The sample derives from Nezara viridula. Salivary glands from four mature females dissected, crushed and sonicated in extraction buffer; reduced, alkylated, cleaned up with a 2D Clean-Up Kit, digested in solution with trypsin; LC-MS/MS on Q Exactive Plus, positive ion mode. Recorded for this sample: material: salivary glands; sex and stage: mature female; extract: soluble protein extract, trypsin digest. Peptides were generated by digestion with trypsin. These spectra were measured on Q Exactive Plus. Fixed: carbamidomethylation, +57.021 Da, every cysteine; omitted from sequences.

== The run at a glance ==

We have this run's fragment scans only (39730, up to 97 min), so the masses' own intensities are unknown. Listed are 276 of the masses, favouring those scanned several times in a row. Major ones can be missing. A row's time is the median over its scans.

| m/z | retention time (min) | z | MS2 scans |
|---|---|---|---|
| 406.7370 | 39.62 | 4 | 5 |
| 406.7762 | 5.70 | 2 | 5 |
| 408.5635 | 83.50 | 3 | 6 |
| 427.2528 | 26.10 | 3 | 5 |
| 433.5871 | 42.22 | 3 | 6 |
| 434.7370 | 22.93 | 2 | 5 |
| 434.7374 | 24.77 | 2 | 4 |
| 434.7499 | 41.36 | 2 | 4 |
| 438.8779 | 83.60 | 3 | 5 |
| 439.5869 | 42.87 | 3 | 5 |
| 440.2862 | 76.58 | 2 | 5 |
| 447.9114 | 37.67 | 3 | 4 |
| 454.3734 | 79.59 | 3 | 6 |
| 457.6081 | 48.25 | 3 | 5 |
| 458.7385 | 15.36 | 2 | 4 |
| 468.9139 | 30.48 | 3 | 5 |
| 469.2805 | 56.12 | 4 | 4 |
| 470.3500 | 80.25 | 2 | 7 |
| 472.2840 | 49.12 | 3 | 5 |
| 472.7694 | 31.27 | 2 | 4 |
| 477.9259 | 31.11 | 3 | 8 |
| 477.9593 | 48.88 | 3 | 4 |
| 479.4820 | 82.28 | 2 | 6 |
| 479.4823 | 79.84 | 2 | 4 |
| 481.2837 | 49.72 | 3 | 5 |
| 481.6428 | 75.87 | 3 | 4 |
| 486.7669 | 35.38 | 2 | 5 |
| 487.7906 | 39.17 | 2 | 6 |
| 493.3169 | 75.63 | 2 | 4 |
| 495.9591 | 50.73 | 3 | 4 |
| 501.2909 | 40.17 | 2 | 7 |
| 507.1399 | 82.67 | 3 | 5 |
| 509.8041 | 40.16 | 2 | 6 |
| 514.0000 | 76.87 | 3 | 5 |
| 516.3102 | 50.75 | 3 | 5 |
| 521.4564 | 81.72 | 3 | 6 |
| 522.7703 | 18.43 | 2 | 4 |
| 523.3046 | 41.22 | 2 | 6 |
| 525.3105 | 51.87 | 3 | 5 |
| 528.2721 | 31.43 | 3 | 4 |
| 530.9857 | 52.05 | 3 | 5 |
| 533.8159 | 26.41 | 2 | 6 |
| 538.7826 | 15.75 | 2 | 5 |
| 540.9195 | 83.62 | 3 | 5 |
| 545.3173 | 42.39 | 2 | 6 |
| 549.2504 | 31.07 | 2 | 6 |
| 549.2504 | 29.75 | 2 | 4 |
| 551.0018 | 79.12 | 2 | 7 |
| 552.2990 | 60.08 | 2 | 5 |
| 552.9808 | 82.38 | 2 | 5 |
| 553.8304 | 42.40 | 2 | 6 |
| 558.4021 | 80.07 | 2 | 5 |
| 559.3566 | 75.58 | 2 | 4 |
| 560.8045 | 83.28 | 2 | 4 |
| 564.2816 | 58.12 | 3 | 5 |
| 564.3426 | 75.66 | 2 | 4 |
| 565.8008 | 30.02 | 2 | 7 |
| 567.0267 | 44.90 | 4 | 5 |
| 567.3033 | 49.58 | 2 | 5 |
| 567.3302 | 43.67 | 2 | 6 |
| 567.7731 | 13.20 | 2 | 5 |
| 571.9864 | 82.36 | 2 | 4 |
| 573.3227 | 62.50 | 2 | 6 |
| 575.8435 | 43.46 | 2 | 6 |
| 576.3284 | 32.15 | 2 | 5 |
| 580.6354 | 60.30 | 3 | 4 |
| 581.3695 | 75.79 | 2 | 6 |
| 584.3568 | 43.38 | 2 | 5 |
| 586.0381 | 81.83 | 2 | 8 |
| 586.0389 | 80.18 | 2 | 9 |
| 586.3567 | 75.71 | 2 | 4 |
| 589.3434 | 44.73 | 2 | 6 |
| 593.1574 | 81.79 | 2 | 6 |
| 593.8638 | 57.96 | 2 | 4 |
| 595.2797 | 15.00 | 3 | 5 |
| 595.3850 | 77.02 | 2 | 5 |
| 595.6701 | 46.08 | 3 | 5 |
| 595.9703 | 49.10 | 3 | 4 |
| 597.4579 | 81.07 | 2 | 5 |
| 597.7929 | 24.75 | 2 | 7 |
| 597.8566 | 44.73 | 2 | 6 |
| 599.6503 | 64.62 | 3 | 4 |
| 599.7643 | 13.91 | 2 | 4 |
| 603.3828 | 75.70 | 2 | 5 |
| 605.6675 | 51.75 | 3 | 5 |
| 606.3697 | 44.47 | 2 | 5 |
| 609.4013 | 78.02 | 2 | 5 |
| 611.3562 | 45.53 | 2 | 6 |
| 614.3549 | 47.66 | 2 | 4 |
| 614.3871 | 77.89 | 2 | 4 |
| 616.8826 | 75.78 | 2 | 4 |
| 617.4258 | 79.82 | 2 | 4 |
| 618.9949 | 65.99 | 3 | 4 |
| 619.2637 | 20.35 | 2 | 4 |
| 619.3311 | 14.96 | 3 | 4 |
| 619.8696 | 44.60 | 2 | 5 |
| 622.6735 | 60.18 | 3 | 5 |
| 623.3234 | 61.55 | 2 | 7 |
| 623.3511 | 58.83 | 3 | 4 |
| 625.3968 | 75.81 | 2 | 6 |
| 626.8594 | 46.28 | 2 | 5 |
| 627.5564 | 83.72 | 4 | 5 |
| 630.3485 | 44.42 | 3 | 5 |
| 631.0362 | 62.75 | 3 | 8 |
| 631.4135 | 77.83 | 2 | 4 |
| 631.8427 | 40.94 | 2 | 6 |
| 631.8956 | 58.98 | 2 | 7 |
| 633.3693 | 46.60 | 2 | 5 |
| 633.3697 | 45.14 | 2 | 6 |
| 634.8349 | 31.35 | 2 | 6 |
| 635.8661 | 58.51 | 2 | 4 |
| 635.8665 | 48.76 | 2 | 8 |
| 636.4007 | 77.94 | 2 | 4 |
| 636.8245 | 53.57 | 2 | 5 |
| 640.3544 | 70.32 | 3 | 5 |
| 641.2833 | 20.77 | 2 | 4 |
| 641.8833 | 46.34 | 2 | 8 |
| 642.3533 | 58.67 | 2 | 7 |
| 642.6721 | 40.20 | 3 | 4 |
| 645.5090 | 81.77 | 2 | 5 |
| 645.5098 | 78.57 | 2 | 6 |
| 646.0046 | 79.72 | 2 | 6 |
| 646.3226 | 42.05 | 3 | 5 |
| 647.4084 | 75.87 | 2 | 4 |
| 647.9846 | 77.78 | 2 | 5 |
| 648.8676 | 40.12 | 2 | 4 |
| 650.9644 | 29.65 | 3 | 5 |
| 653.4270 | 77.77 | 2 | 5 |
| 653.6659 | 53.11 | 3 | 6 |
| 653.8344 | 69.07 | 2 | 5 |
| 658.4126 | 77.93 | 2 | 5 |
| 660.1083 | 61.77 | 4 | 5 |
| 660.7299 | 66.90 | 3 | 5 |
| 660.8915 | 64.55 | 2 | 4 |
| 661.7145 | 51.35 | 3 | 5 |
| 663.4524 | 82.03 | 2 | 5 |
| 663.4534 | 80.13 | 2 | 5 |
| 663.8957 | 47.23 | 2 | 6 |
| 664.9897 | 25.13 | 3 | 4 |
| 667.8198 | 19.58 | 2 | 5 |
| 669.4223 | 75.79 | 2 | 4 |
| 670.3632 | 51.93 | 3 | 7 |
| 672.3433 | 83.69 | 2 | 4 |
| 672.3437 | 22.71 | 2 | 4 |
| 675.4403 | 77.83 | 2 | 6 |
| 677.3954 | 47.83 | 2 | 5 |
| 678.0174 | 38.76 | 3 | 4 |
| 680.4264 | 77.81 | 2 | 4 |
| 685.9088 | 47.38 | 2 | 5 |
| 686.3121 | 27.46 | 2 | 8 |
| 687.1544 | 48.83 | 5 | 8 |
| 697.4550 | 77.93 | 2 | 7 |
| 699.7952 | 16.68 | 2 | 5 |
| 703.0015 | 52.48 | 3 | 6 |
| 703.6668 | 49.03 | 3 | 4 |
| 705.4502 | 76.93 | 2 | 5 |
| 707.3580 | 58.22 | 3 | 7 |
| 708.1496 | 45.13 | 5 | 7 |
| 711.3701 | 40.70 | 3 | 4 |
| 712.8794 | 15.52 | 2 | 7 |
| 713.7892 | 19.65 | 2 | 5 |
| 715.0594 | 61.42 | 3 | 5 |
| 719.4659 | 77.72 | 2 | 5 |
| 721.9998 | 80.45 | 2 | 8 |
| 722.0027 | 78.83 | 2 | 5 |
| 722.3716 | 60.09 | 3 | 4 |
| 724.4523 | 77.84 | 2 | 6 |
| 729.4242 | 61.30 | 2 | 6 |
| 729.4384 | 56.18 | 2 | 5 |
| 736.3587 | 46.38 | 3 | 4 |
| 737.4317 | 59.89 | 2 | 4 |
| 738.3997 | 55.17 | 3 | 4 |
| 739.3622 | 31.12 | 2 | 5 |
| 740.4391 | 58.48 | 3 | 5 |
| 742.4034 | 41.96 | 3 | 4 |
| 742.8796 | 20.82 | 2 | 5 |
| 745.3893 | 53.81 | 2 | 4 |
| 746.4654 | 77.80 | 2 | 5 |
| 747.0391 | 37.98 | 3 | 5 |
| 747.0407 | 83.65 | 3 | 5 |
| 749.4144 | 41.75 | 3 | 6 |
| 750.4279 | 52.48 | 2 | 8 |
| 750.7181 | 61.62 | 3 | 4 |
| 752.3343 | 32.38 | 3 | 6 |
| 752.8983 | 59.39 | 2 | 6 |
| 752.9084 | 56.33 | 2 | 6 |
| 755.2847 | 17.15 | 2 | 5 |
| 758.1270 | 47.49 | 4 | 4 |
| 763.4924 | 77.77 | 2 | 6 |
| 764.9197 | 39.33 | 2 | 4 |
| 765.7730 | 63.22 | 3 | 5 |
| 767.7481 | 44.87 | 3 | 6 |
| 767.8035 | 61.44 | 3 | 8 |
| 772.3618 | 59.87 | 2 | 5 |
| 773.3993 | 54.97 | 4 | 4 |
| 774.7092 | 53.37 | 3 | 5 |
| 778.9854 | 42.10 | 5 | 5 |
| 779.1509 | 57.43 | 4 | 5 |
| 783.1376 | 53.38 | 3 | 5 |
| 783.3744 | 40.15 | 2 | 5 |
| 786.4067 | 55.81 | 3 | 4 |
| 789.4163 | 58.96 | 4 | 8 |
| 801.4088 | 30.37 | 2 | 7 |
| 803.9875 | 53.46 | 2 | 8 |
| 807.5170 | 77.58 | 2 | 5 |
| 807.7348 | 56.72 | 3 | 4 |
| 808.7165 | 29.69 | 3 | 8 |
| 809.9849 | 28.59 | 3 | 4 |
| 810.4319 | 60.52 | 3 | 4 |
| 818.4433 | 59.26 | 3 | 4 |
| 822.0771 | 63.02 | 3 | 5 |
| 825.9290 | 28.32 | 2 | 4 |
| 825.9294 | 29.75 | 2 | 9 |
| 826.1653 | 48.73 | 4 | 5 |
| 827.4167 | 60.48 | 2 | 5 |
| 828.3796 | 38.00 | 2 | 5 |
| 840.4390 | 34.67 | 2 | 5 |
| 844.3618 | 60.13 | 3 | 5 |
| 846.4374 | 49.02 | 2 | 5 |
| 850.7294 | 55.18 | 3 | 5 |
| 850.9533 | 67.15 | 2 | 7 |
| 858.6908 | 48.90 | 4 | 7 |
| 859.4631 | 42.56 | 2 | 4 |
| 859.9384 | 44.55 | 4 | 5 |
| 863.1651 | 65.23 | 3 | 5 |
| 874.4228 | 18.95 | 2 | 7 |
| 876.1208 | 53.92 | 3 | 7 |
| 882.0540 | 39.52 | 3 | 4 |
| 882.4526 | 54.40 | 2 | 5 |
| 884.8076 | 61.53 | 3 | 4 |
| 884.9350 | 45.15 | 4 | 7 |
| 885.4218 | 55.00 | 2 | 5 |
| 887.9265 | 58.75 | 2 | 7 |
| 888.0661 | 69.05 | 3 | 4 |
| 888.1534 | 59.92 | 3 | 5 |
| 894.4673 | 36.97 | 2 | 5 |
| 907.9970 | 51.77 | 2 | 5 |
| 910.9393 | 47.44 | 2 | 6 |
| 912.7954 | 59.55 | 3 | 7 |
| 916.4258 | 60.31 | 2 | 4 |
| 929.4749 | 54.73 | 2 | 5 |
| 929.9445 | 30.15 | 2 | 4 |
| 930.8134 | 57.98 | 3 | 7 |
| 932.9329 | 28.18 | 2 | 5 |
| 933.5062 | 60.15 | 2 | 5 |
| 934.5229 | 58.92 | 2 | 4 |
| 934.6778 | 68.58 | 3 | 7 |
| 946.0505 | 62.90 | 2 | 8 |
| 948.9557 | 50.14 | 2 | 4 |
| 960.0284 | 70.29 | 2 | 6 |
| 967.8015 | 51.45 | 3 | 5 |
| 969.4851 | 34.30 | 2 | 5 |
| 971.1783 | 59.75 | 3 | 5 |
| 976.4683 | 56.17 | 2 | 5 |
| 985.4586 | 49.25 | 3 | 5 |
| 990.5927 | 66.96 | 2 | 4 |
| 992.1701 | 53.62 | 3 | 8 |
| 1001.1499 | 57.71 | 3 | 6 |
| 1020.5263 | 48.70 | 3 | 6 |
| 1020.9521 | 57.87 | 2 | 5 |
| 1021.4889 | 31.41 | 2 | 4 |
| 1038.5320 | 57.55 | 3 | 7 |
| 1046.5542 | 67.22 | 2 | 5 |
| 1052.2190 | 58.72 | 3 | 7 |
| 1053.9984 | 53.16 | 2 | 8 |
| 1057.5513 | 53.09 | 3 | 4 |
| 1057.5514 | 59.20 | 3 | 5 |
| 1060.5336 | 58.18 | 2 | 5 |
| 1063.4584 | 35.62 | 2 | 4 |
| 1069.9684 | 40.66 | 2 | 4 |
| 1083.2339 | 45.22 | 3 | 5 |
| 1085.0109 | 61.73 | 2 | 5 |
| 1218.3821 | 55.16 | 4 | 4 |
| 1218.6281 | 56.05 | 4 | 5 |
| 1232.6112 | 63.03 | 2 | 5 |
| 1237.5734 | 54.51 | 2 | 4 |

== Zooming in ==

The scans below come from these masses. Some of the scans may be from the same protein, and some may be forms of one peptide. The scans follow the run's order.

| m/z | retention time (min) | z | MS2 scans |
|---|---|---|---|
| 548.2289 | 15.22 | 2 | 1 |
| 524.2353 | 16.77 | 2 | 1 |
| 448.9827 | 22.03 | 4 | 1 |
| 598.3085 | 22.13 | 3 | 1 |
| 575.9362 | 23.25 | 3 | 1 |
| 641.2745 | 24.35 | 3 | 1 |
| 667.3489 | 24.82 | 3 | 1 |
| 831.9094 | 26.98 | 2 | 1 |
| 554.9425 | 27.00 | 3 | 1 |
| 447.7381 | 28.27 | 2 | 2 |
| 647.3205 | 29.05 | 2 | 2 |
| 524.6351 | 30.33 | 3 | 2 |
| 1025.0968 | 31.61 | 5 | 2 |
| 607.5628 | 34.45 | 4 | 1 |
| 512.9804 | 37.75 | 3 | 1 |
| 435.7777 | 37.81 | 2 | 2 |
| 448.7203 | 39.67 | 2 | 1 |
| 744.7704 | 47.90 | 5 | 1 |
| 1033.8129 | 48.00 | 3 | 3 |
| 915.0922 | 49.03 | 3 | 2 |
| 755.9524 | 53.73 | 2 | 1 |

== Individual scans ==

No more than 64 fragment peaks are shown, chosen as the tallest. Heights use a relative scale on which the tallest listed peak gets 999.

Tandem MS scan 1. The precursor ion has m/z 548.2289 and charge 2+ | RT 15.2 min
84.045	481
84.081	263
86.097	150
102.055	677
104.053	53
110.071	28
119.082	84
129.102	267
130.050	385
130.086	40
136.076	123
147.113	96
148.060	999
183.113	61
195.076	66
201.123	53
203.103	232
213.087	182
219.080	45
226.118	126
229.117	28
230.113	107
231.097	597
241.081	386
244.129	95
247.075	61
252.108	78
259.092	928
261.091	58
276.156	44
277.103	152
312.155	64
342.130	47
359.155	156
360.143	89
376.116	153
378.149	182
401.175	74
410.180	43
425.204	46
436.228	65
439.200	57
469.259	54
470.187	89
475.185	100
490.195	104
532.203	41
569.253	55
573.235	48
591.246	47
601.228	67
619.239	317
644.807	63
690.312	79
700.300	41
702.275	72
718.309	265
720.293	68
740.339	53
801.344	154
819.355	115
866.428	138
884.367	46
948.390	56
Interpreted peaks:
148.060 → y1 +E
277.103 → y2 +E
378.149 → y3 +T
244.129 → b2 +DK
359.155 → b3 +D
490.195 → b4 +M
619.239 → b5 +E
718.309 → b6 +V
819.355 → b7 +T
410.180 → b7(2+)
948.390 → b8 +E
130.050 → y1-18
259.092 → y2-18
360.143 → y3-18
226.118 → b2-18
342.130 → b3-17
601.228 → b5-18
700.300 → b6-18
801.344 → b7-18
401.175 → b7-18(2+)
591.246 → a5
690.312 → a6
183.113 → internal-VT-18
201.123 → internal-VT
203.103 → internal-TE-28
213.087 → internal-TE-18
219.080 → internal-DM-28
229.117 → internal-EV
231.097 → internal-TE
247.075 → internal-DM
261.091 → internal-ME
376.116 → internal-DME
475.185 → internal-DMEV
84.045 → immonium E-18
84.081 → immonium K-17
102.055 → immonium E
104.053 → immonium M
What it could be:
1) DKDMEVTEE (confidence 0.99)

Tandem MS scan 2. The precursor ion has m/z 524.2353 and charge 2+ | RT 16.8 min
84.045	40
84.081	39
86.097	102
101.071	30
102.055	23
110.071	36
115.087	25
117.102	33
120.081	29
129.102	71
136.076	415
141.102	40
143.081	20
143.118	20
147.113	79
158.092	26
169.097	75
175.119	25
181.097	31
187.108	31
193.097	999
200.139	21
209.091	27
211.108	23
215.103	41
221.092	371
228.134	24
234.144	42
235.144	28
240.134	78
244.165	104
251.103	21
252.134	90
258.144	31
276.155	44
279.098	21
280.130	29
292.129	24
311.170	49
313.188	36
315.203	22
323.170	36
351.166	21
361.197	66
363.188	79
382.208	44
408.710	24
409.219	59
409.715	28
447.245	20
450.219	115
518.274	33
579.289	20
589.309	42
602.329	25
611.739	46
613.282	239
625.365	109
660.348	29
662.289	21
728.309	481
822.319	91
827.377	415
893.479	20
Interpreted peaks:
147.113 → y1 +K
276.155 → y2 +E
363.188 → y3 +S
450.219 → y4 +S
613.282 → y5 +Y
728.309 → y6 +D
827.377 → y7 +V
221.092 → b2 +GY
129.102 → y1-18
258.144 → y2-18
193.097 → a2
187.108 → internal-VD-28
215.103 → internal-VD
251.103 → internal-YS
279.098 → internal-DY
84.045 → immonium E-18
84.081 → immonium K-17
102.055 → immonium E
136.076 → immonium Y
What it could be:
1) GYVDYSSEK (confidence 0.99)

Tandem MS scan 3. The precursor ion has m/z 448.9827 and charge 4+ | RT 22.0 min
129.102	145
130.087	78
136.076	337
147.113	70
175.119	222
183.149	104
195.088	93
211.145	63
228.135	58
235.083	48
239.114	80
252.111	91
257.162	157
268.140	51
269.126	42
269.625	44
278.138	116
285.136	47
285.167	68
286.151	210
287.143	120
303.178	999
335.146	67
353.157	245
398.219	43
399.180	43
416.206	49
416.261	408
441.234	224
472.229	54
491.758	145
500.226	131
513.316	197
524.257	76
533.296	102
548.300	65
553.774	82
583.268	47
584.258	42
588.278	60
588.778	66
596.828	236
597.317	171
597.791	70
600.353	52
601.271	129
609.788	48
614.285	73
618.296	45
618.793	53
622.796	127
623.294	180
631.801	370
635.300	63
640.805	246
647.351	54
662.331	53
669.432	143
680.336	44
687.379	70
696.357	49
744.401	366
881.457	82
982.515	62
Interpreted peaks:
175.119 → y1 +R
303.178 → y2 +Q
416.261 → y3 +L
513.316 → y4 +P
257.162 → y4(2+)
600.353 → y5 +S
687.379 → y6 +S
744.401 → y7 +G
881.457 → y8 +H
441.234 → y8(2+)
982.515 → y9 +T
491.758 → y9(2+)
548.300 → y10(2+) +L
596.828 → y11(2+) +P
398.219 → y11(3+)
647.351 → y12(2+) +T
353.157 → b3 +TNH
500.226 → b4 +F
601.271 → b5 +T
553.774 → b10(2+)
640.805 → b12(2+) +SS
285.167 → y2-18
286.151 → y2-17
335.146 → b3-18
583.268 → b5-18
588.278 → b11-18(2+)
588.778 → b11-17(2+)
631.801 → b12-18(2+)
472.229 → a4
183.149 → internal-PL-28
195.088 → internal-HG
211.145 → internal-PL
239.114 → internal-TH
252.111 → internal-NH
285.136 → internal-HF
399.180 → internal-NHF
What it could be:
1) TNHFTPLTHGSSPLQR (confidence 0.99)

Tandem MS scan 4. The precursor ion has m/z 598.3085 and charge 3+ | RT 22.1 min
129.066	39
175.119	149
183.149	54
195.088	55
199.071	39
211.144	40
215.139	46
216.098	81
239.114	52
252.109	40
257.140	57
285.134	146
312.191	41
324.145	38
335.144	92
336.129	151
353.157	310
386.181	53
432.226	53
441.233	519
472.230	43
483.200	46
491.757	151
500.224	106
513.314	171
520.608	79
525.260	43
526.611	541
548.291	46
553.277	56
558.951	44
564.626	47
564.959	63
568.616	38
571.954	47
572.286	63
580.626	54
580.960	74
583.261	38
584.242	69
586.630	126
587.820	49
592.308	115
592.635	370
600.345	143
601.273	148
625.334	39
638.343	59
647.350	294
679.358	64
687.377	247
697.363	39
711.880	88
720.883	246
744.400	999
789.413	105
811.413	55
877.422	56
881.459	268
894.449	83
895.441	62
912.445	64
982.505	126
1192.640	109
The same neutral mass as scan 3, at another charge and at about the same time. Shared peaks include that scan's y5, y6, y7, y8, y8(2+), y9, y9(2+) and y12(2+).
Interpreted peaks:
175.119 → y1 +R
513.314 → y4 +PLQ
600.345 → y5 +S
687.377 → y6 +S
744.400 → y7 +G
881.459 → y8 +H
441.233 → y8(2+)
982.505 → y9 +T
491.757 → y9(2+)
1192.640 → y11 +PL
647.350 → y12(2+) +T
720.883 → y13(2+) +F
789.413 → y14(2+) +H
526.611 → y14(3+)
564.626 → y15(3+) +N
216.098 → b2 +TN
353.157 → b3 +H
500.224 → b4 +F
601.273 → b5 +T
811.413 → b7 +PL
525.260 → b9(2+) +TH
432.226 → y8-18(2+)
587.820 → y11-18(2+)
638.343 → y12-18(2+)
711.880 → y13-18(2+)
199.071 → b2-17
335.144 → b3-18
336.129 → b3-17
483.200 → b4-17
583.261 → b5-18
584.242 → b5-17
894.449 → b8-18
472.230 → a4
592.308 → parent-18(3+)
592.635 → parent-17(3+)
183.149 → internal-PL-28
195.088 → internal-HG
211.144 → internal-PL
215.139 → internal-LT
239.114 → internal-TH
252.109 → internal-NH
257.140 → internal-HF-28
285.134 → internal-HF
312.191 → internal-TPL
386.181 → internal-HFT
564.959 → y15(3+)+i
What it could be:
1) TNHFTPLTHGSSPLQR (confidence 0.99)

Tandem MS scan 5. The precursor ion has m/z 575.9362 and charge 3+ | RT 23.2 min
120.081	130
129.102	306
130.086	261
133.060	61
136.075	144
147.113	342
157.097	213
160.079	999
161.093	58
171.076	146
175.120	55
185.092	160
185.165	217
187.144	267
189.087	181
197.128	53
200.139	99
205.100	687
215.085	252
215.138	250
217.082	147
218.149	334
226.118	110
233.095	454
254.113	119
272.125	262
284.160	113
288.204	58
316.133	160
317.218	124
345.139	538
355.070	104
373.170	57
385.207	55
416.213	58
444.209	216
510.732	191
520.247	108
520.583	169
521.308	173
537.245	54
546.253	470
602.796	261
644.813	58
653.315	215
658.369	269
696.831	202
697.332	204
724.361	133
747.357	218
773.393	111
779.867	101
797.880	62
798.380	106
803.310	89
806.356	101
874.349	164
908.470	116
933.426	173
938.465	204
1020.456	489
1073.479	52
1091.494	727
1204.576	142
Interpreted peaks:
147.113 → y1 +K
218.149 → y2 +A
317.218 → y3 +V
521.308 → y5 +GF
658.369 → y6 +H
773.393 → y7 +D
933.426 → y8 +C
1020.456 → y9 +S
510.732 → y9(2+)
1091.494 → y10 +A
546.253 → y10(2+)
1204.576 → y11 +I
602.796 → y11(2+)
653.315 → y12(2+) +T
696.831 → y13(2+) +S
747.357 → y14(2+) +T
797.880 → y15(2+) +T
233.095 → b2 +MT
129.102 → y1-18
130.086 → y1-17
200.139 → y2-18
1073.479 → y10-18
537.245 → y10-18(2+)
215.085 → b2-18
316.133 → b3-18
205.100 → a2
161.093 → internal-TS-28
171.076 → internal-TS-18
187.144 → internal-TI-28
189.087 → internal-TS
197.128 → internal-TI-18
215.138 → internal-TI
120.081 → immonium F
697.332 → y13(2+)+i
798.380 → y15(2+)+i
What it could be:
1) MTTSTIASCDHGFVAK (confidence 0.99)

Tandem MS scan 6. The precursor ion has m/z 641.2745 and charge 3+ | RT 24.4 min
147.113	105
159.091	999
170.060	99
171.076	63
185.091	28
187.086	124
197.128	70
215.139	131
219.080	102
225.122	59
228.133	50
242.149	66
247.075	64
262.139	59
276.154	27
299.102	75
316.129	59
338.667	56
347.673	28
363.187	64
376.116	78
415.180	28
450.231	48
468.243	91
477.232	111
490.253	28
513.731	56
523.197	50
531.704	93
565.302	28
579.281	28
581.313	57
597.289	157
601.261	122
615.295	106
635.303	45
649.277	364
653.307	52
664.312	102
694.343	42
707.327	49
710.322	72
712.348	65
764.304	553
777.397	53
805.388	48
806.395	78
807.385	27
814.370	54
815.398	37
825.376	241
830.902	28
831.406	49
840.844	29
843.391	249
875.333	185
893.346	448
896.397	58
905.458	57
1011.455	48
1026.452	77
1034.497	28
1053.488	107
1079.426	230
Interpreted peaks:
147.113 → y1 +K
262.139 → y2 +D
363.187 → y3 +T
477.232 → y4 +N
649.277 → y6 +GD
764.304 → y7 +D
893.346 → y8 +E
1079.426 → y9 +W
615.295 → b5
712.348 → b6 +P
843.391 → b7 +M
875.333 → y8-18
531.704 → y9-17(2+)
225.122 → b2-18
468.243 → b4-18
597.289 → b5-18
694.343 → b6-18
347.673 → b6-18(2+)
825.376 → b7-18
1011.455 → b8-18
215.139 → a2
815.398 → a7
316.129 → internal-WE
415.180 → internal-PMW
159.091 → immonium W
What it could be:
1) EIKDEPMWEDGDNTDK (confidence 0.99)

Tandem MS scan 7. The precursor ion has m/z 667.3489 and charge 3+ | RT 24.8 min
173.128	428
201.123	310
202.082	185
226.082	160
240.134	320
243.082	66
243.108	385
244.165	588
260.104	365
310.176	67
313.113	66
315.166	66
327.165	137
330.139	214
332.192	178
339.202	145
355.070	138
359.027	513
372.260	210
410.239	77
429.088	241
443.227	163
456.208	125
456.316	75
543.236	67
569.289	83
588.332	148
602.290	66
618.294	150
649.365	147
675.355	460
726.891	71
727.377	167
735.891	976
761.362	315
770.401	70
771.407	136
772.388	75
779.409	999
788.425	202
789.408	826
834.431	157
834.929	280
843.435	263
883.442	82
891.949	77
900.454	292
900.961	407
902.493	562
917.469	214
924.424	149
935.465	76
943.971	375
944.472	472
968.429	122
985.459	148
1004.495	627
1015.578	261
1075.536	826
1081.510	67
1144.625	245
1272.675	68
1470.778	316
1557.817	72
Interpreted peaks:
244.165 → y2 +PK
372.260 → y3 +K
588.332 → y5 +SE
789.408 → y7 +NS
902.493 → y8 +L
1015.578 → y9 +L
1144.625 → y10 +E
1272.675 → y11 +Q
1470.778 → y13 +PT
735.891 → y13(2+)
1557.817 → y14 +S
779.409 → y14(2+)
843.435 → y15(2+) +Q
900.454 → y16(2+) +N
943.971 → y17(2+) +S
201.123 → b2 +LS
315.166 → b3 +N
443.227 → b4 +Q
985.459 → b9
771.407 → y7-18
772.388 → y7-17
726.891 → y13-18(2+)
727.377 → y13-17(2+)
770.401 → y14-18(2+)
834.431 → y15-18(2+)
834.929 → y15-17(2+)
891.949 → y16-17(2+)
935.465 → y17-17(2+)
968.429 → b9-17
1081.510 → b10-17
173.128 → a2
202.082 → internal-SN
243.108 → internal-NQ
327.165 → internal-PTQ
330.139 → internal-SNQ
456.208 → internal-PTQE
569.289 → internal-PTQEL
900.961 → y16(2+)+i
944.472 → y17(2+)+i
What it could be:
1) LSNQSPTQELLNSSEKPK (confidence 0.99)

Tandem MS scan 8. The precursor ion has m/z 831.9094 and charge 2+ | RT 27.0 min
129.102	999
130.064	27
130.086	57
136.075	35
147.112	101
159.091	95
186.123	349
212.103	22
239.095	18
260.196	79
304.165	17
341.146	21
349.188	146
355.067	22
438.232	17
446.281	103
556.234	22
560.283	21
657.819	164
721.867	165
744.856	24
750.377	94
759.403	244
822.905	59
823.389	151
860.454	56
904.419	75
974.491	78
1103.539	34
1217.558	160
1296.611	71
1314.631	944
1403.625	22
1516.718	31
Interpreted peaks:
147.112 → y1 +K
260.196 → y2 +L
446.281 → y3 +W
759.403 → y6 +PSE
860.454 → y7 +T
974.491 → y8 +N
1103.539 → y9 +E
1314.631 → y11 +PN
657.819 → y11(2+)
721.867 → y12(2+) +K
750.377 → y13(2+) +G
349.188 → b3 +YGK
560.283 → b5 +PN
904.419 → b8 +ENT
1217.558 → b11 +PSE
1403.625 → b12 +W
1516.718 → b13 +L
129.102 → y1-18
130.086 → y1-17
1296.611 → y11-18
822.905 → parent-18(2+)
823.389 → parent-17(2+)
186.123 → internal-GK
212.103 → internal-PN
341.146 → internal-PNE
556.234 → internal-PNENT
136.075 → immonium Y
159.091 → immonium W
What it could be:
1) YGKPNENTPSEWLK (confidence 0.99)

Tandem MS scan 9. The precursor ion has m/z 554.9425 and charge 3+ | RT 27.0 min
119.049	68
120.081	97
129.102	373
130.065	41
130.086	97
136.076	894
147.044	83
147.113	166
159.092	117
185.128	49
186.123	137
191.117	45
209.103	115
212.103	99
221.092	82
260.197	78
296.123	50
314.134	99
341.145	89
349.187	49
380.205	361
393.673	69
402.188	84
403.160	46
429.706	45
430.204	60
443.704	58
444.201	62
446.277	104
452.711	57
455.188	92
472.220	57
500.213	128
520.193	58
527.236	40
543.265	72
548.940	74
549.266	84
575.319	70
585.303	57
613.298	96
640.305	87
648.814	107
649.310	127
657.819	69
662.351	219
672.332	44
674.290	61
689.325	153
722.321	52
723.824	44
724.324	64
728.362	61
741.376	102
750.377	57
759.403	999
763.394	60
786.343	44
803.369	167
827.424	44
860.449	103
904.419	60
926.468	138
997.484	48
Same neutral mass as scan 8, at another charge and at about the same time. The peaks in common include that scan's b8, y1, y2, y3, y6, y7, y11(2+) and y13(2+).
Interpreted peaks:
147.113 → y1 +K
260.197 → y2 +L
446.277 → y3 +W
575.319 → y4 +E
662.351 → y5 +S
759.403 → y6 +P
380.205 → y6(2+)
860.449 → y7 +T
657.819 → y11(2+)
750.377 → y13(2+) +GK
221.092 → b2 +YG
349.187 → b3 +K
689.325 → b6 +PNE
803.369 → b7 +N
402.188 → b7(2+)
904.419 → b8 +T
452.711 → b8(2+)
129.102 → y1-18
130.086 → y1-17
648.814 → y11-18(2+)
649.310 → y11-17(2+)
741.376 → y13-18(2+)
786.343 → b7-17
393.673 → b7-17(2+)
443.704 → b8-18(2+)
444.201 → b8-17(2+)
548.940 → parent-18(3+)
549.266 → parent-17(3+)
186.123 → internal-GK
212.103 → internal-PN
296.123 → internal-PSE-18
314.134 → internal-PSE
341.145 → internal-PNE
403.160 → internal-SEW
455.188 → internal-PNEN
500.213 → internal-PSEW
613.298 → internal-PSEWL
136.076 → immonium Y
159.092 → immonium W
What it could be:
1) YGKPNENTPSEWLK (confidence 0.99)

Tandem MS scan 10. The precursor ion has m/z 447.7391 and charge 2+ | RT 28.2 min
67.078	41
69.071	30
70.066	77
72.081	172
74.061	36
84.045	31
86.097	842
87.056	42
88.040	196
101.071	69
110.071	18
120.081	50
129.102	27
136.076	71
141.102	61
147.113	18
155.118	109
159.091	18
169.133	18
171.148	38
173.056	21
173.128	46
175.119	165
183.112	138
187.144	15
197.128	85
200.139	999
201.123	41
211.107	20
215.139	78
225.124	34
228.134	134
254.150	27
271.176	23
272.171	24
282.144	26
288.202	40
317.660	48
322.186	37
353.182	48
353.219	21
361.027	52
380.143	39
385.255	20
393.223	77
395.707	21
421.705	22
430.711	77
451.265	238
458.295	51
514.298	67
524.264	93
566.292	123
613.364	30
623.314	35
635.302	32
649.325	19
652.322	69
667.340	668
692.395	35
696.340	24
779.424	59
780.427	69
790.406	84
Interpreted peaks:
175.119 → y1 +R
288.202 → y2 +I
451.265 → y3 +Y
566.292 → y4 +D
667.340 → y5 +T
780.427 → y6 +I
228.134 → b2 +NI
271.176 → y2-17
649.325 → y5-18
211.107 → b2-17
87.056 → a1
200.139 → a2
187.144 → internal-IT-28
197.128 → internal-IT-18
215.139 → internal-IT
380.143 → internal-TDY
74.061 → immonium T
86.097 → immonium L/I
88.040 → immonium D
136.076 → immonium Y
What it could be:
1) NITDYIR (confidence 0.99)

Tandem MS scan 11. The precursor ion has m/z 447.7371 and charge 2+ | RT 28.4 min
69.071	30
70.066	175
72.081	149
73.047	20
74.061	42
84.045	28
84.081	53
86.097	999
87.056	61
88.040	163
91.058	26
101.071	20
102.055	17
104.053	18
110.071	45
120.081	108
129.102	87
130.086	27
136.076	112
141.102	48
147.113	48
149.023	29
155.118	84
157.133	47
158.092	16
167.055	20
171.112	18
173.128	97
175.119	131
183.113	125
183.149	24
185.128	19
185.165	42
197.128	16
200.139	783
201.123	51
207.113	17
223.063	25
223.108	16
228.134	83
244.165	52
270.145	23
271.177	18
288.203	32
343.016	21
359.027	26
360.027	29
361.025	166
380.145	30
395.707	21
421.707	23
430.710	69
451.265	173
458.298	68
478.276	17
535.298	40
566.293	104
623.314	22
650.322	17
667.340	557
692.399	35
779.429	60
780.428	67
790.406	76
The same precursor as scan 10 and at about the same time. Recurring here: scan 10's b2, y1, y2, y3, y4, y5 and y6.
Interpreted peaks:
175.119 → y1 +R
288.203 → y2 +I
451.265 → y3 +Y
566.293 → y4 +D
667.340 → y5 +T
780.428 → y6 +I
228.134 → b2 +NI
158.092 → y1-17
271.177 → y2-17
87.056 → a1
200.139 → a2
380.145 → internal-TDY
74.061 → immonium T
86.097 → immonium L/I
88.040 → immonium D
136.076 → immonium Y
What it could be:
1) NITDYIR (confidence 0.99)

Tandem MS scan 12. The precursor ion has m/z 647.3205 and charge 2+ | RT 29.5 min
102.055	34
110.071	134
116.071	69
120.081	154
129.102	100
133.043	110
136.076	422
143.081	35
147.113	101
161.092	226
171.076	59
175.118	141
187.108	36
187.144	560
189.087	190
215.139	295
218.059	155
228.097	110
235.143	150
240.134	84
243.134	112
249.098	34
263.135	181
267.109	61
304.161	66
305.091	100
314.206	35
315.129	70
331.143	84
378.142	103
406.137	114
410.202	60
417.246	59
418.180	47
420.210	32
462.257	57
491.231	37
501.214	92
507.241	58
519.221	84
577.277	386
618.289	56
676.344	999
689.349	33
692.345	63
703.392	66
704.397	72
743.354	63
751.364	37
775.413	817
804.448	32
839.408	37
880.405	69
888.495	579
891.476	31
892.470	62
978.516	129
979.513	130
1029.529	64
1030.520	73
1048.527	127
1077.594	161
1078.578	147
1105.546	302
Interpreted peaks:
175.118 → y1 +R
304.161 → y2 +E
417.246 → y3 +I
577.277 → y4 +C
676.344 → y5 +V
775.413 → y6 +V
888.495 → y7 +L
1048.527 → y8 +C
1105.546 → y9 +G
189.087 → b2 +TS
406.137 → b4 +GC
519.221 → b5 +L
618.289 → b6 +V
1030.520 → y8-18
171.076 → b2-18
228.097 → b3-18
501.214 → b5-18
161.092 → a2
378.142 → a4
491.231 → a5
215.139 → internal-IE-28
218.059 → internal-GC
243.134 → internal-IE
305.091 → internal-SGC
331.143 → internal-GCL
102.055 → immonium E
133.043 → immonium C(cam)
What it could be:
1) TSGCLVVCIER (confidence 0.99)
Likely also present: LREETNTTIEMLSEGSK, 3+, precursor 646.65. Ions: y1 147.113, y4 420.210, y5 507.241, y7 751.364, y8 880.405

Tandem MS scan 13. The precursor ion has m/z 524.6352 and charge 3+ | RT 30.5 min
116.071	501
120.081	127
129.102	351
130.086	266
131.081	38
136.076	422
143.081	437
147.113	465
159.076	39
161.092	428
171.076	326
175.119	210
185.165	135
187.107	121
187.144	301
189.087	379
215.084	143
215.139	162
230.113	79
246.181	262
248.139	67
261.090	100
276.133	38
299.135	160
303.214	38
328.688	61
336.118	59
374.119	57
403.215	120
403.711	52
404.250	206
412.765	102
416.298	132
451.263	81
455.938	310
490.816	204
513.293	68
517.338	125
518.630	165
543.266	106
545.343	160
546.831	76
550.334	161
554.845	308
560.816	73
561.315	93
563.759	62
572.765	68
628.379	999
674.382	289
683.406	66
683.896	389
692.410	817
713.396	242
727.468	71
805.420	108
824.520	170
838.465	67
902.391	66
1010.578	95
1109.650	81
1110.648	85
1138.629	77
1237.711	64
Interpreted peaks:
147.113 → y1 +K
246.181 → y2 +V
404.250 → y4 +SA
517.338 → y5 +I
727.468 → y7 +PL
824.520 → y8 +P
412.765 → y8(2+)
490.816 → y9(2+) +R
554.845 → y10(2+) +Q
628.379 → y11(2+) +F
692.410 → y12(2+) +Q
189.087 → b2 +ST
713.396 → b13(2+)
129.102 → y1-18
130.086 → y1-17
683.406 → y12-18(2+)
683.896 → y12-17(2+)
171.076 → b2-18
299.135 → b3-18
161.092 → a2
518.630 → parent-18(3+)
131.081 → internal-SA-28
159.076 → internal-SA
230.113 → internal-TQ
248.139 → internal-QF-28
276.133 → internal-QF
120.081 → immonium F
What it could be:
1) STQFQRPPLISAVK (confidence 0.99)

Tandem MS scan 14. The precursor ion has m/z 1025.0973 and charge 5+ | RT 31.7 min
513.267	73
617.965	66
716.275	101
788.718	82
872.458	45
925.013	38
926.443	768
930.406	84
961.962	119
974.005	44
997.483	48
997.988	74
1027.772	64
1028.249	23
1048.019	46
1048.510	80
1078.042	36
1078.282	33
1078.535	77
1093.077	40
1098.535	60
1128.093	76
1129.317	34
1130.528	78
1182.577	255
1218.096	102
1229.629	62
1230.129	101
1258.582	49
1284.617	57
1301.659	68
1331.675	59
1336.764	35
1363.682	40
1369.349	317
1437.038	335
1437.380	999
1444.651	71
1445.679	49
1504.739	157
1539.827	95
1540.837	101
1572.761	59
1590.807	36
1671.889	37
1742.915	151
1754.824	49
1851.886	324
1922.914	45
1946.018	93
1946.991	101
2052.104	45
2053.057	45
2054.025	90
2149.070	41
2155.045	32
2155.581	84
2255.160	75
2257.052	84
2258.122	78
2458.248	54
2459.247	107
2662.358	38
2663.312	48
Interpreted peaks: none
What it could be: unknown

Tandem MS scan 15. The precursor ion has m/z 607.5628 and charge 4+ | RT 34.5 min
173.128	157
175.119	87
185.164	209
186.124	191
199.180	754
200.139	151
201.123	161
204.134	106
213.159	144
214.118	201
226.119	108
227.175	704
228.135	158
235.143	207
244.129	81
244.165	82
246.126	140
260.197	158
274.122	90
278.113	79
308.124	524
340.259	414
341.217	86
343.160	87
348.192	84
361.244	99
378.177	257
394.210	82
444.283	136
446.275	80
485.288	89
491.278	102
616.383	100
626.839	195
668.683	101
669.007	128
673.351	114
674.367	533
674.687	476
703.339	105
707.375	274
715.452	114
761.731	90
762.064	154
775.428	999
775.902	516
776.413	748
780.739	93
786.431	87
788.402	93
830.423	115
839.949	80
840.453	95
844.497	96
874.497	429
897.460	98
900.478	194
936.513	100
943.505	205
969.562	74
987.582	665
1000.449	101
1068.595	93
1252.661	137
Interpreted peaks:
260.197 → y2 +IK
446.275 → y3 +W
616.383 → y5 +VA
715.452 → y6 +V
844.497 → y7 +E
491.278 → y8(2+) +H
1068.595 → y9 +S
1252.661 → y11 +PS
626.839 → y11(2+)
775.902 → y14(2+) +PSN
839.949 → y15(2+) +K
897.460 → y16(2+) +D
707.375 → y19(3+) +VNL
761.731 → y20(3+) +Y
780.739 → y21(3+) +G
308.124 → b3 +SGY
343.160 → internal-NLD
762.064 → y20(3+)+i
840.453 → y15(2+)+i
What it could be:
1) SGYVNLDKPSNPSSHEVVAWIK (confidence 0.99)

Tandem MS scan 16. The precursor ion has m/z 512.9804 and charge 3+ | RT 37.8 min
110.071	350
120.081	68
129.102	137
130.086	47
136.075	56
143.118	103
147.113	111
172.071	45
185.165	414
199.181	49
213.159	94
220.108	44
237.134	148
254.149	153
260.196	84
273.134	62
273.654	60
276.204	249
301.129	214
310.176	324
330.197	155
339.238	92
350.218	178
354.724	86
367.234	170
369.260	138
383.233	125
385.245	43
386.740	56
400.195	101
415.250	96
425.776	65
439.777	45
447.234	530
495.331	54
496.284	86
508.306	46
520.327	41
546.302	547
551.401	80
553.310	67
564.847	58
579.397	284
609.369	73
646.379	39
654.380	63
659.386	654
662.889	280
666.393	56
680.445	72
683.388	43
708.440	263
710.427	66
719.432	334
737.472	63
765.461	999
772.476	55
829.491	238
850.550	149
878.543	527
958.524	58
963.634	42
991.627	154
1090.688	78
Interpreted peaks:
147.113 → y1 +K
310.176 → y2 +Y
447.234 → y3 +H
546.302 → y4 +V
273.654 → y4(2+)
659.386 → y5 +L
330.197 → y5(2+)
772.476 → y6 +L
386.740 → y6(2+)
829.491 → y7 +G
415.250 → y7(2+)
662.889 → y11(2+)
719.432 → y12(2+) +I
213.159 → b2 +VI
369.260 → b3 +R
579.397 → b5 +PL
708.440 → b6 +E
354.724 → b6(2+)
765.461 → b7 +G
383.233 → b7(2+)
878.543 → b8 +L
439.777 → b8(2+)
991.627 → b9 +L
1090.688 → b10 +V
129.102 → y1-18
130.086 → y1-17
654.380 → y11-17(2+)
710.427 → y12-18(2+)
185.165 → a2
551.401 → a5
680.445 → a6
850.550 → a8
963.634 → a9
237.134 → internal-VH
273.134 → internal-HY-28
301.129 → internal-HY
350.218 → internal-LVH
400.195 → internal-VHY
496.284 → internal-RPLE
110.071 → immonium H
136.075 → immonium Y
What it could be:
1) VIRPLEGLLVHYK (confidence 0.99)

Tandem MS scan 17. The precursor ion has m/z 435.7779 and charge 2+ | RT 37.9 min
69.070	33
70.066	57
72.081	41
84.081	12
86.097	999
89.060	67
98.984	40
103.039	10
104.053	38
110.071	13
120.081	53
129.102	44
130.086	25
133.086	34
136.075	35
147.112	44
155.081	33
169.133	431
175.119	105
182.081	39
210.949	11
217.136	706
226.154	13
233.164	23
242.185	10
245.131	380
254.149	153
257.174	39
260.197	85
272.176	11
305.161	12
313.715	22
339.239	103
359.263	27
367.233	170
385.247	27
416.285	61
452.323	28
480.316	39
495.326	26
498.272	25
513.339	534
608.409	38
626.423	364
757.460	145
Interpreted peaks:
147.112 → y1 +K
260.197 → y2 +L
359.263 → y3 +V
416.285 → y4 +G
513.339 → y5 +P
257.174 → y5(2+)
626.423 → y6 +L
313.715 → y6(2+)
757.460 → y7 +M
245.131 → b2 +IM
129.102 → y1-18
130.086 → y1-17
242.185 → y2-18
217.136 → a2
155.081 → internal-PG
254.149 → internal-PGV
367.233 → internal-LPGV
70.066 → immonium P
72.081 → immonium V
84.081 → immonium K-17
86.097 → immonium L/I
104.053 → immonium M
What it could be:
1) IMLPGVLK (confidence 0.99)

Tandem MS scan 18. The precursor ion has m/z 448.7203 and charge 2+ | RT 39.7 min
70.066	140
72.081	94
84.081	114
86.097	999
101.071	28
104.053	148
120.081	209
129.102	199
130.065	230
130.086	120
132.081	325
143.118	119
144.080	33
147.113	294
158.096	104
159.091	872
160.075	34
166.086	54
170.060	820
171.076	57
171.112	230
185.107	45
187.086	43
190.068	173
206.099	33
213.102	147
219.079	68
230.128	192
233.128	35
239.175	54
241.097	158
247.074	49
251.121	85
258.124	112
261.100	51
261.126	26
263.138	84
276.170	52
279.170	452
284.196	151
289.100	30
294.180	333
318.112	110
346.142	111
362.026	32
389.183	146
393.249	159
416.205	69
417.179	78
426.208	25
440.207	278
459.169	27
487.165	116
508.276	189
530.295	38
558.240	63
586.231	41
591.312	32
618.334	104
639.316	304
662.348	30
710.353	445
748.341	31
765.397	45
Interpreted peaks:
147.113 → y1 +K
294.180 → y2 +F
393.249 → y3 +V
508.276 → y4 +D
639.316 → y5 +M
710.353 → y6 +A
258.124 → b2 +WA
129.102 → y1-18
130.086 → y1-17
276.170 → y2-18
230.128 → a2
440.207 → parent-17(2+)
318.112 → internal-AMD
346.142 → internal-MDV
417.179 → internal-AMDV
72.081 → immonium V
84.081 → immonium K-17
104.053 → immonium M
120.081 → immonium F
159.091 → immonium W
What it could be:
1) WAMDVFK (confidence 0.99)

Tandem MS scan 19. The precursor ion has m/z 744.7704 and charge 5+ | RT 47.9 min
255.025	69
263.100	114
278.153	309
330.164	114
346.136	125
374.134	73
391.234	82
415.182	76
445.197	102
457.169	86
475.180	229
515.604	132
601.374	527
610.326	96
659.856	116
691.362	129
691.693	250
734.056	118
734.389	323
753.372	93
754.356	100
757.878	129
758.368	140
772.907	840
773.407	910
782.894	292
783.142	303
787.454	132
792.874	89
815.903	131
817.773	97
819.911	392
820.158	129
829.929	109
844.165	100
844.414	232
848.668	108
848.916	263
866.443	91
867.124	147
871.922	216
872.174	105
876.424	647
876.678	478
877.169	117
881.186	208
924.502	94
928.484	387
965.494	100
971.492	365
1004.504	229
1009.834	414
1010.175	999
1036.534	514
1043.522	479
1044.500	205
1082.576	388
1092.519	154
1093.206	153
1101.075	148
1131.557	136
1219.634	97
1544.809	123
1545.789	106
Interpreted peaks:
278.153 → y2 +MK
391.234 → y3 +L
601.374 → y5 +PL
787.454 → y6 +W
924.502 → y7 +H
1082.576 → y9 +SA
1219.634 → y10 +H
610.326 → y10(2+)
659.856 → y11(2+) +V
1544.809 → y13 +PE
772.907 → y13(2+)
515.604 → y13(3+)
1036.534 → y18(2+)
691.362 → y18(3+)
734.056 → y19(3+) +K
928.484 → y24(3+)
971.492 → y25(3+) +E
1009.834 → y26(3+) +D
1043.522 → y27(3+) +T
330.164 → b3 +SLE
445.197 → b4 +D
758.368 → b20(3+)
415.182 → internal-PSTE
691.693 → y18(3+)+i
773.407 → y13(2+)+i
1010.175 → y26(3+)+i
What it could be:
1) SLEDFTDEGEFHIKPSTEIPEVHSAHWPLLMK (confidence 0.99)

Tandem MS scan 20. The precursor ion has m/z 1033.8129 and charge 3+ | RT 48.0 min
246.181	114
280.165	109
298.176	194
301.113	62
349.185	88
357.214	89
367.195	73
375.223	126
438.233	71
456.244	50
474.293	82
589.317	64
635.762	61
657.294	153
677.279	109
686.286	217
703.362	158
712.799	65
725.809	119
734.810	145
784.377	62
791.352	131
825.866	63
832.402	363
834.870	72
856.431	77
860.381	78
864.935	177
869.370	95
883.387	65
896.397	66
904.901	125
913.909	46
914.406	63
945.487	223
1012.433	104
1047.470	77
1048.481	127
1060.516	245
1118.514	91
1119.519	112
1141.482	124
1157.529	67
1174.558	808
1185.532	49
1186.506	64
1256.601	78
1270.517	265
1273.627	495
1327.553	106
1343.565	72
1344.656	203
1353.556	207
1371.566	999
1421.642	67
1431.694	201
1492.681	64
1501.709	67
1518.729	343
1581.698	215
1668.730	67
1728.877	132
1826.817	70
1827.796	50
Interpreted peaks:
246.181 → y2 +VK
375.223 → y3 +E
474.293 → y4 +V
589.317 → y5 +D
703.362 → y6 +N
832.402 → y7 +E
945.487 → y8 +I
1060.516 → y9 +D
1174.558 → y10 +N
1273.627 → y11 +V
1344.656 → y12 +A
1431.694 → y13 +S
1518.729 → y14 +S
1728.877 → y16 +PI
864.935 → y16(2+)
301.113 → b3 +AND
657.294 → b6 +AER
883.387 → b8 +PE
1012.433 → b9 +E
1141.482 → b10 +E
1270.517 → b11 +E
635.762 → b11(2+)
1371.566 → b12 +T
686.286 → b12(2+)
734.810 → b13(2+) +P
1581.698 → b14 +I
791.352 → b14(2+)
1668.730 → b15 +S
834.870 → b15(2+)
1826.817 → b17 +SA
913.909 → b17(2+)
357.214 → y3-18
1157.529 → y10-17
1256.601 → y11-17
1501.709 → y14-17
1353.556 → b12-18
677.279 → b12-18(2+)
725.809 → b13-18(2+)
825.866 → b15-18(2+)
904.901 → b17-18(2+)
1343.565 → a12
280.165 → internal-PIS-18
298.176 → internal-PIS
456.244 → internal-PISSA
914.406 → b17(2+)+i
What it could be:
1) ANDAERPEEEETPISSAVNDIENDVEVK (confidence 0.99)

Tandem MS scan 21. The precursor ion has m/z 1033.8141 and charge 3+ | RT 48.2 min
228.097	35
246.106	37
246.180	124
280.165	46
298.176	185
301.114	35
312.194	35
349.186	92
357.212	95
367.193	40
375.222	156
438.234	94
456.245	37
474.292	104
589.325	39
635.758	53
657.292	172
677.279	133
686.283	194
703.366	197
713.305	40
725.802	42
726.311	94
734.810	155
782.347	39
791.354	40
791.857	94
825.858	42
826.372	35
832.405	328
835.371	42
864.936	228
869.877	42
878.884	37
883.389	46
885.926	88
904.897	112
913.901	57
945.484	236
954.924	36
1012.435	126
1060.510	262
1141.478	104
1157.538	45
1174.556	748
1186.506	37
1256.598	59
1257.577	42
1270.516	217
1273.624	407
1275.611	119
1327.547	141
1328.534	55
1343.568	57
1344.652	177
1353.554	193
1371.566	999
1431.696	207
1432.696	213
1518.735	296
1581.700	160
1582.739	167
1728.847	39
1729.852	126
The same precursor as scan 20 and at about the same time. Shared peaks include scan 20's y9, y10, y11, y12, y13, y14, y16 and y16(2+).
Interpreted peaks:
246.180 → y2 +VK
375.222 → y3 +E
474.292 → y4 +V
589.325 → y5 +D
703.366 → y6 +N
832.405 → y7 +E
945.484 → y8 +I
1060.510 → y9 +D
1174.556 → y10 +N
1273.624 → y11 +V
1344.652 → y12 +A
1431.696 → y13 +S
1518.735 → y14 +S
1728.847 → y16 +PI
864.936 → y16(2+)
301.114 → b3 +AND
657.292 → b6 +AER
883.389 → b8 +PE
1012.435 → b9 +E
1141.478 → b10 +E
1270.516 → b11 +E
635.758 → b11(2+)
1371.566 → b12 +T
686.283 → b12(2+)
734.810 → b13(2+) +P
1581.700 → b14 +I
791.354 → b14(2+)
913.901 → b17(2+) +SSA
357.212 → y3-18
1157.538 → y10-17
1256.598 → y11-17
1353.554 → b12-18
677.279 → b12-18(2+)
725.802 → b13-18(2+)
726.311 → b13-17(2+)
782.347 → b14-18(2+)
825.858 → b15-18(2+)
869.877 → b16-17(2+)
904.897 → b17-18(2+)
954.924 → b18-17(2+)
1343.568 → a12
228.097 → internal-SSA-18
246.106 → internal-SSA
280.165 → internal-PIS-18
298.176 → internal-PIS
456.245 → internal-PISSA
1432.696 → y13+i
What it could be:
1) ANDAERPEEEETPISSAVNDIENDVEVK (confidence 0.99)

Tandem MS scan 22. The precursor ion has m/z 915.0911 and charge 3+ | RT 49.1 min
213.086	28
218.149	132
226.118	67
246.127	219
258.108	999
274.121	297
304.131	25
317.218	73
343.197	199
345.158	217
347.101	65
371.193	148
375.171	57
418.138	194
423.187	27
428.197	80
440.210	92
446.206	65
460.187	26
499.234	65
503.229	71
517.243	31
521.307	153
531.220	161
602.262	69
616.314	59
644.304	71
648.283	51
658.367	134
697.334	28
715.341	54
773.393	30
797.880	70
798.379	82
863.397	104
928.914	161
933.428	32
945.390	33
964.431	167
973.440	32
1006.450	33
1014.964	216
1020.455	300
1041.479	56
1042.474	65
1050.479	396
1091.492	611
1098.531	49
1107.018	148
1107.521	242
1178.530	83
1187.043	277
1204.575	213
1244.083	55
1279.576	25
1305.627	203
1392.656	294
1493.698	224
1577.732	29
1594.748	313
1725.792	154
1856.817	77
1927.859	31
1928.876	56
Against scan 5, the neutral mass is about 1017.46 Da heavier. The peaks in common include that scan's y5, y6, y7, y8, y9, y10, y11 and y15(2+).
Interpreted peaks:
218.149 → y2 +AK
317.218 → y3 +V
521.307 → y5 +GF
658.367 → y6 +H
773.393 → y7 +D
933.428 → y8 +C
1020.455 → y9 +S
1091.492 → y10 +A
1204.575 → y11 +I
1305.627 → y12 +T
1392.656 → y13 +S
1493.698 → y14 +T
1594.748 → y15 +T
797.880 → y15(2+)
1725.792 → y16 +M
863.397 → y16(2+)
1856.817 → y17 +M
928.914 → y17(2+)
1927.859 → y18 +A
964.431 → y18(2+)
1014.964 → y19(2+) +T
1050.479 → y20(2+) +A
1107.018 → y21(2+) +I
1187.043 → y22(2+) +C
258.108 → b3 +GEA
371.193 → b4 +I
531.220 → b5 +C
644.304 → b6 +I
715.341 → b7 +A
1577.732 → y15-17
1006.450 → y19-17(2+)
1041.479 → y20-18(2+)
1178.530 → y22-17(2+)
697.334 → b7-18
798.379 → b8-18
343.197 → a4
503.229 → a5
616.314 → a6
246.127 → internal-IC-28
274.121 → internal-IC
304.131 → internal-TAM
345.158 → internal-AIC
375.171 → internal-ATAM
446.206 → internal-CIAT
1107.521 → y21(2+)+i
1928.876 → y18+i
What it could be:
1) GEAICIATAMMTTSTIASCDHGFVAK (confidence 0.99)

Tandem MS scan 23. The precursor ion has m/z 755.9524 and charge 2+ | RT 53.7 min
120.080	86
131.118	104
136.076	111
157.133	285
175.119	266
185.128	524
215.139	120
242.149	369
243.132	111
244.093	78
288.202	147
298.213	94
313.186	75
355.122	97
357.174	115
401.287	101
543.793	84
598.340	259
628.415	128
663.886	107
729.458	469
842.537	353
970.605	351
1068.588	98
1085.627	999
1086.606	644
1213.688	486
Interpreted peaks:
175.119 → y1 +R
288.202 → y2 +L
401.287 → y3 +I
628.415 → y5 +NL
729.458 → y6 +T
842.537 → y7 +L
970.605 → y8 +Q
1085.627 → y9 +D
1213.688 → y10 +Q
663.886 → y11(2+) +L
185.128 → b2 +LA
298.213 → b3 +L
1068.588 → y9-17
598.340 → y10-18(2+)
157.133 → a2
215.139 → internal-LT
242.149 → internal-LQ
244.093 → internal-QD
313.186 → internal-ALQ
357.174 → internal-LQD
What it could be:
1) LALQDQLTNLILR (confidence 0.99)

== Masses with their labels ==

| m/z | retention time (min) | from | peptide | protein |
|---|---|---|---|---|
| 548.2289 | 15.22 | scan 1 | DKDMEVTEE | Uncharacterized protein (A0A9P0E6S1) |
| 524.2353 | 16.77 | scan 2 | GYVDYSSEK | Uncharacterized protein (A0A9P0E6S1) |
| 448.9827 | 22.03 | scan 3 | TNHFTPLTHGSSPLQR | Uncharacterized protein (A0A9P0E6S1) |
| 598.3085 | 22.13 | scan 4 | TNHFTPLTHGSSPLQR | Uncharacterized protein (A0A9P0E6S1) |
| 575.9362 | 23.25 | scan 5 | MTTSTIASCDHGFVAK | Uncharacterized protein (A0A9P0E6S1) |
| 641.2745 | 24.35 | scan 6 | EIKDEPMWEDGDNTDK | Uncharacterized protein (A0A9P0E6S1) |
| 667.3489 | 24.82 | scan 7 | LSNQSPTQELLNSSEKPK | Uncharacterized protein (A0A9P0E6S1) |
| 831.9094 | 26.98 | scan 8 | YGKPNENTPSEWLK | Uncharacterized protein (A0A9P0E6S1) |
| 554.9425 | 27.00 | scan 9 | YGKPNENTPSEWLK | Uncharacterized protein (A0A9P0E6S1) |
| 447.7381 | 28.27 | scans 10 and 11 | NITDYIR | Uncharacterized protein (A0A9P0E6S1) |
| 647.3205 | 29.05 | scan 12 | TSGCLVVCIER | Uncharacterized protein (A0A9P0E6S1) |
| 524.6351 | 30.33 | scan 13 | STQFQRPPLISAVK | Uncharacterized protein (A0A9P0E6S1) |
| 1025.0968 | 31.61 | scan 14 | no label | - |
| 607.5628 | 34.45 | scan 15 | SGYVNLDKPSNPSSHEVVAWIK | Uncharacterized protein (A0A9P0E6S1) |
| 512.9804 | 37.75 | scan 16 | VIRPLEGLLVHYK | Uncharacterized protein (A0A9P0E6S1) |
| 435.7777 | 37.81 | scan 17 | IMLPGVLK | Uncharacterized protein (A0A9P0E6S1) |
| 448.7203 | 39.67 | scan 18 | WAMDVFK | Uncharacterized protein (A0A9P0E6S1) |
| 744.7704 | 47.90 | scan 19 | SLEDFTDEGEFHIKPSTEIPEVHSAHWPLLMK | Uncharacterized protein (A0A9P0E6S1) |
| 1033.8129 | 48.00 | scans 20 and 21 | ANDAERPEEEETPISSAVNDIENDVEVK | Uncharacterized protein (A0A9P0E6S1) |
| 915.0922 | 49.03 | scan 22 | GEAICIATAMMTTSTIASCDHGFVAK | Uncharacterized protein (A0A9P0E6S1) |
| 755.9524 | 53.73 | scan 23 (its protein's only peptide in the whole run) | LALQDQLTNLILR | Rab-GAP TBC domain-containing protein (A0A9P0GWK3) (rests on one peptide) |

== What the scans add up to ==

- Scans 1, 2, 3, 4, 5, 6, 7, 8, 9, 10, 11, 12, 13, 15, 16, 17, 18, 19, 20, 21 and 22: 17 peptides of Uncharacterized protein (NEZAVI_LOCUS849, A0A9P0E6S1). These scans cover residues 3-34, 43-87, 105-115, 148-168, 262-274, 292-299, 317-342, 378-400, 408-423, 427-444, 453-480 and 492-500 of its 500 residues.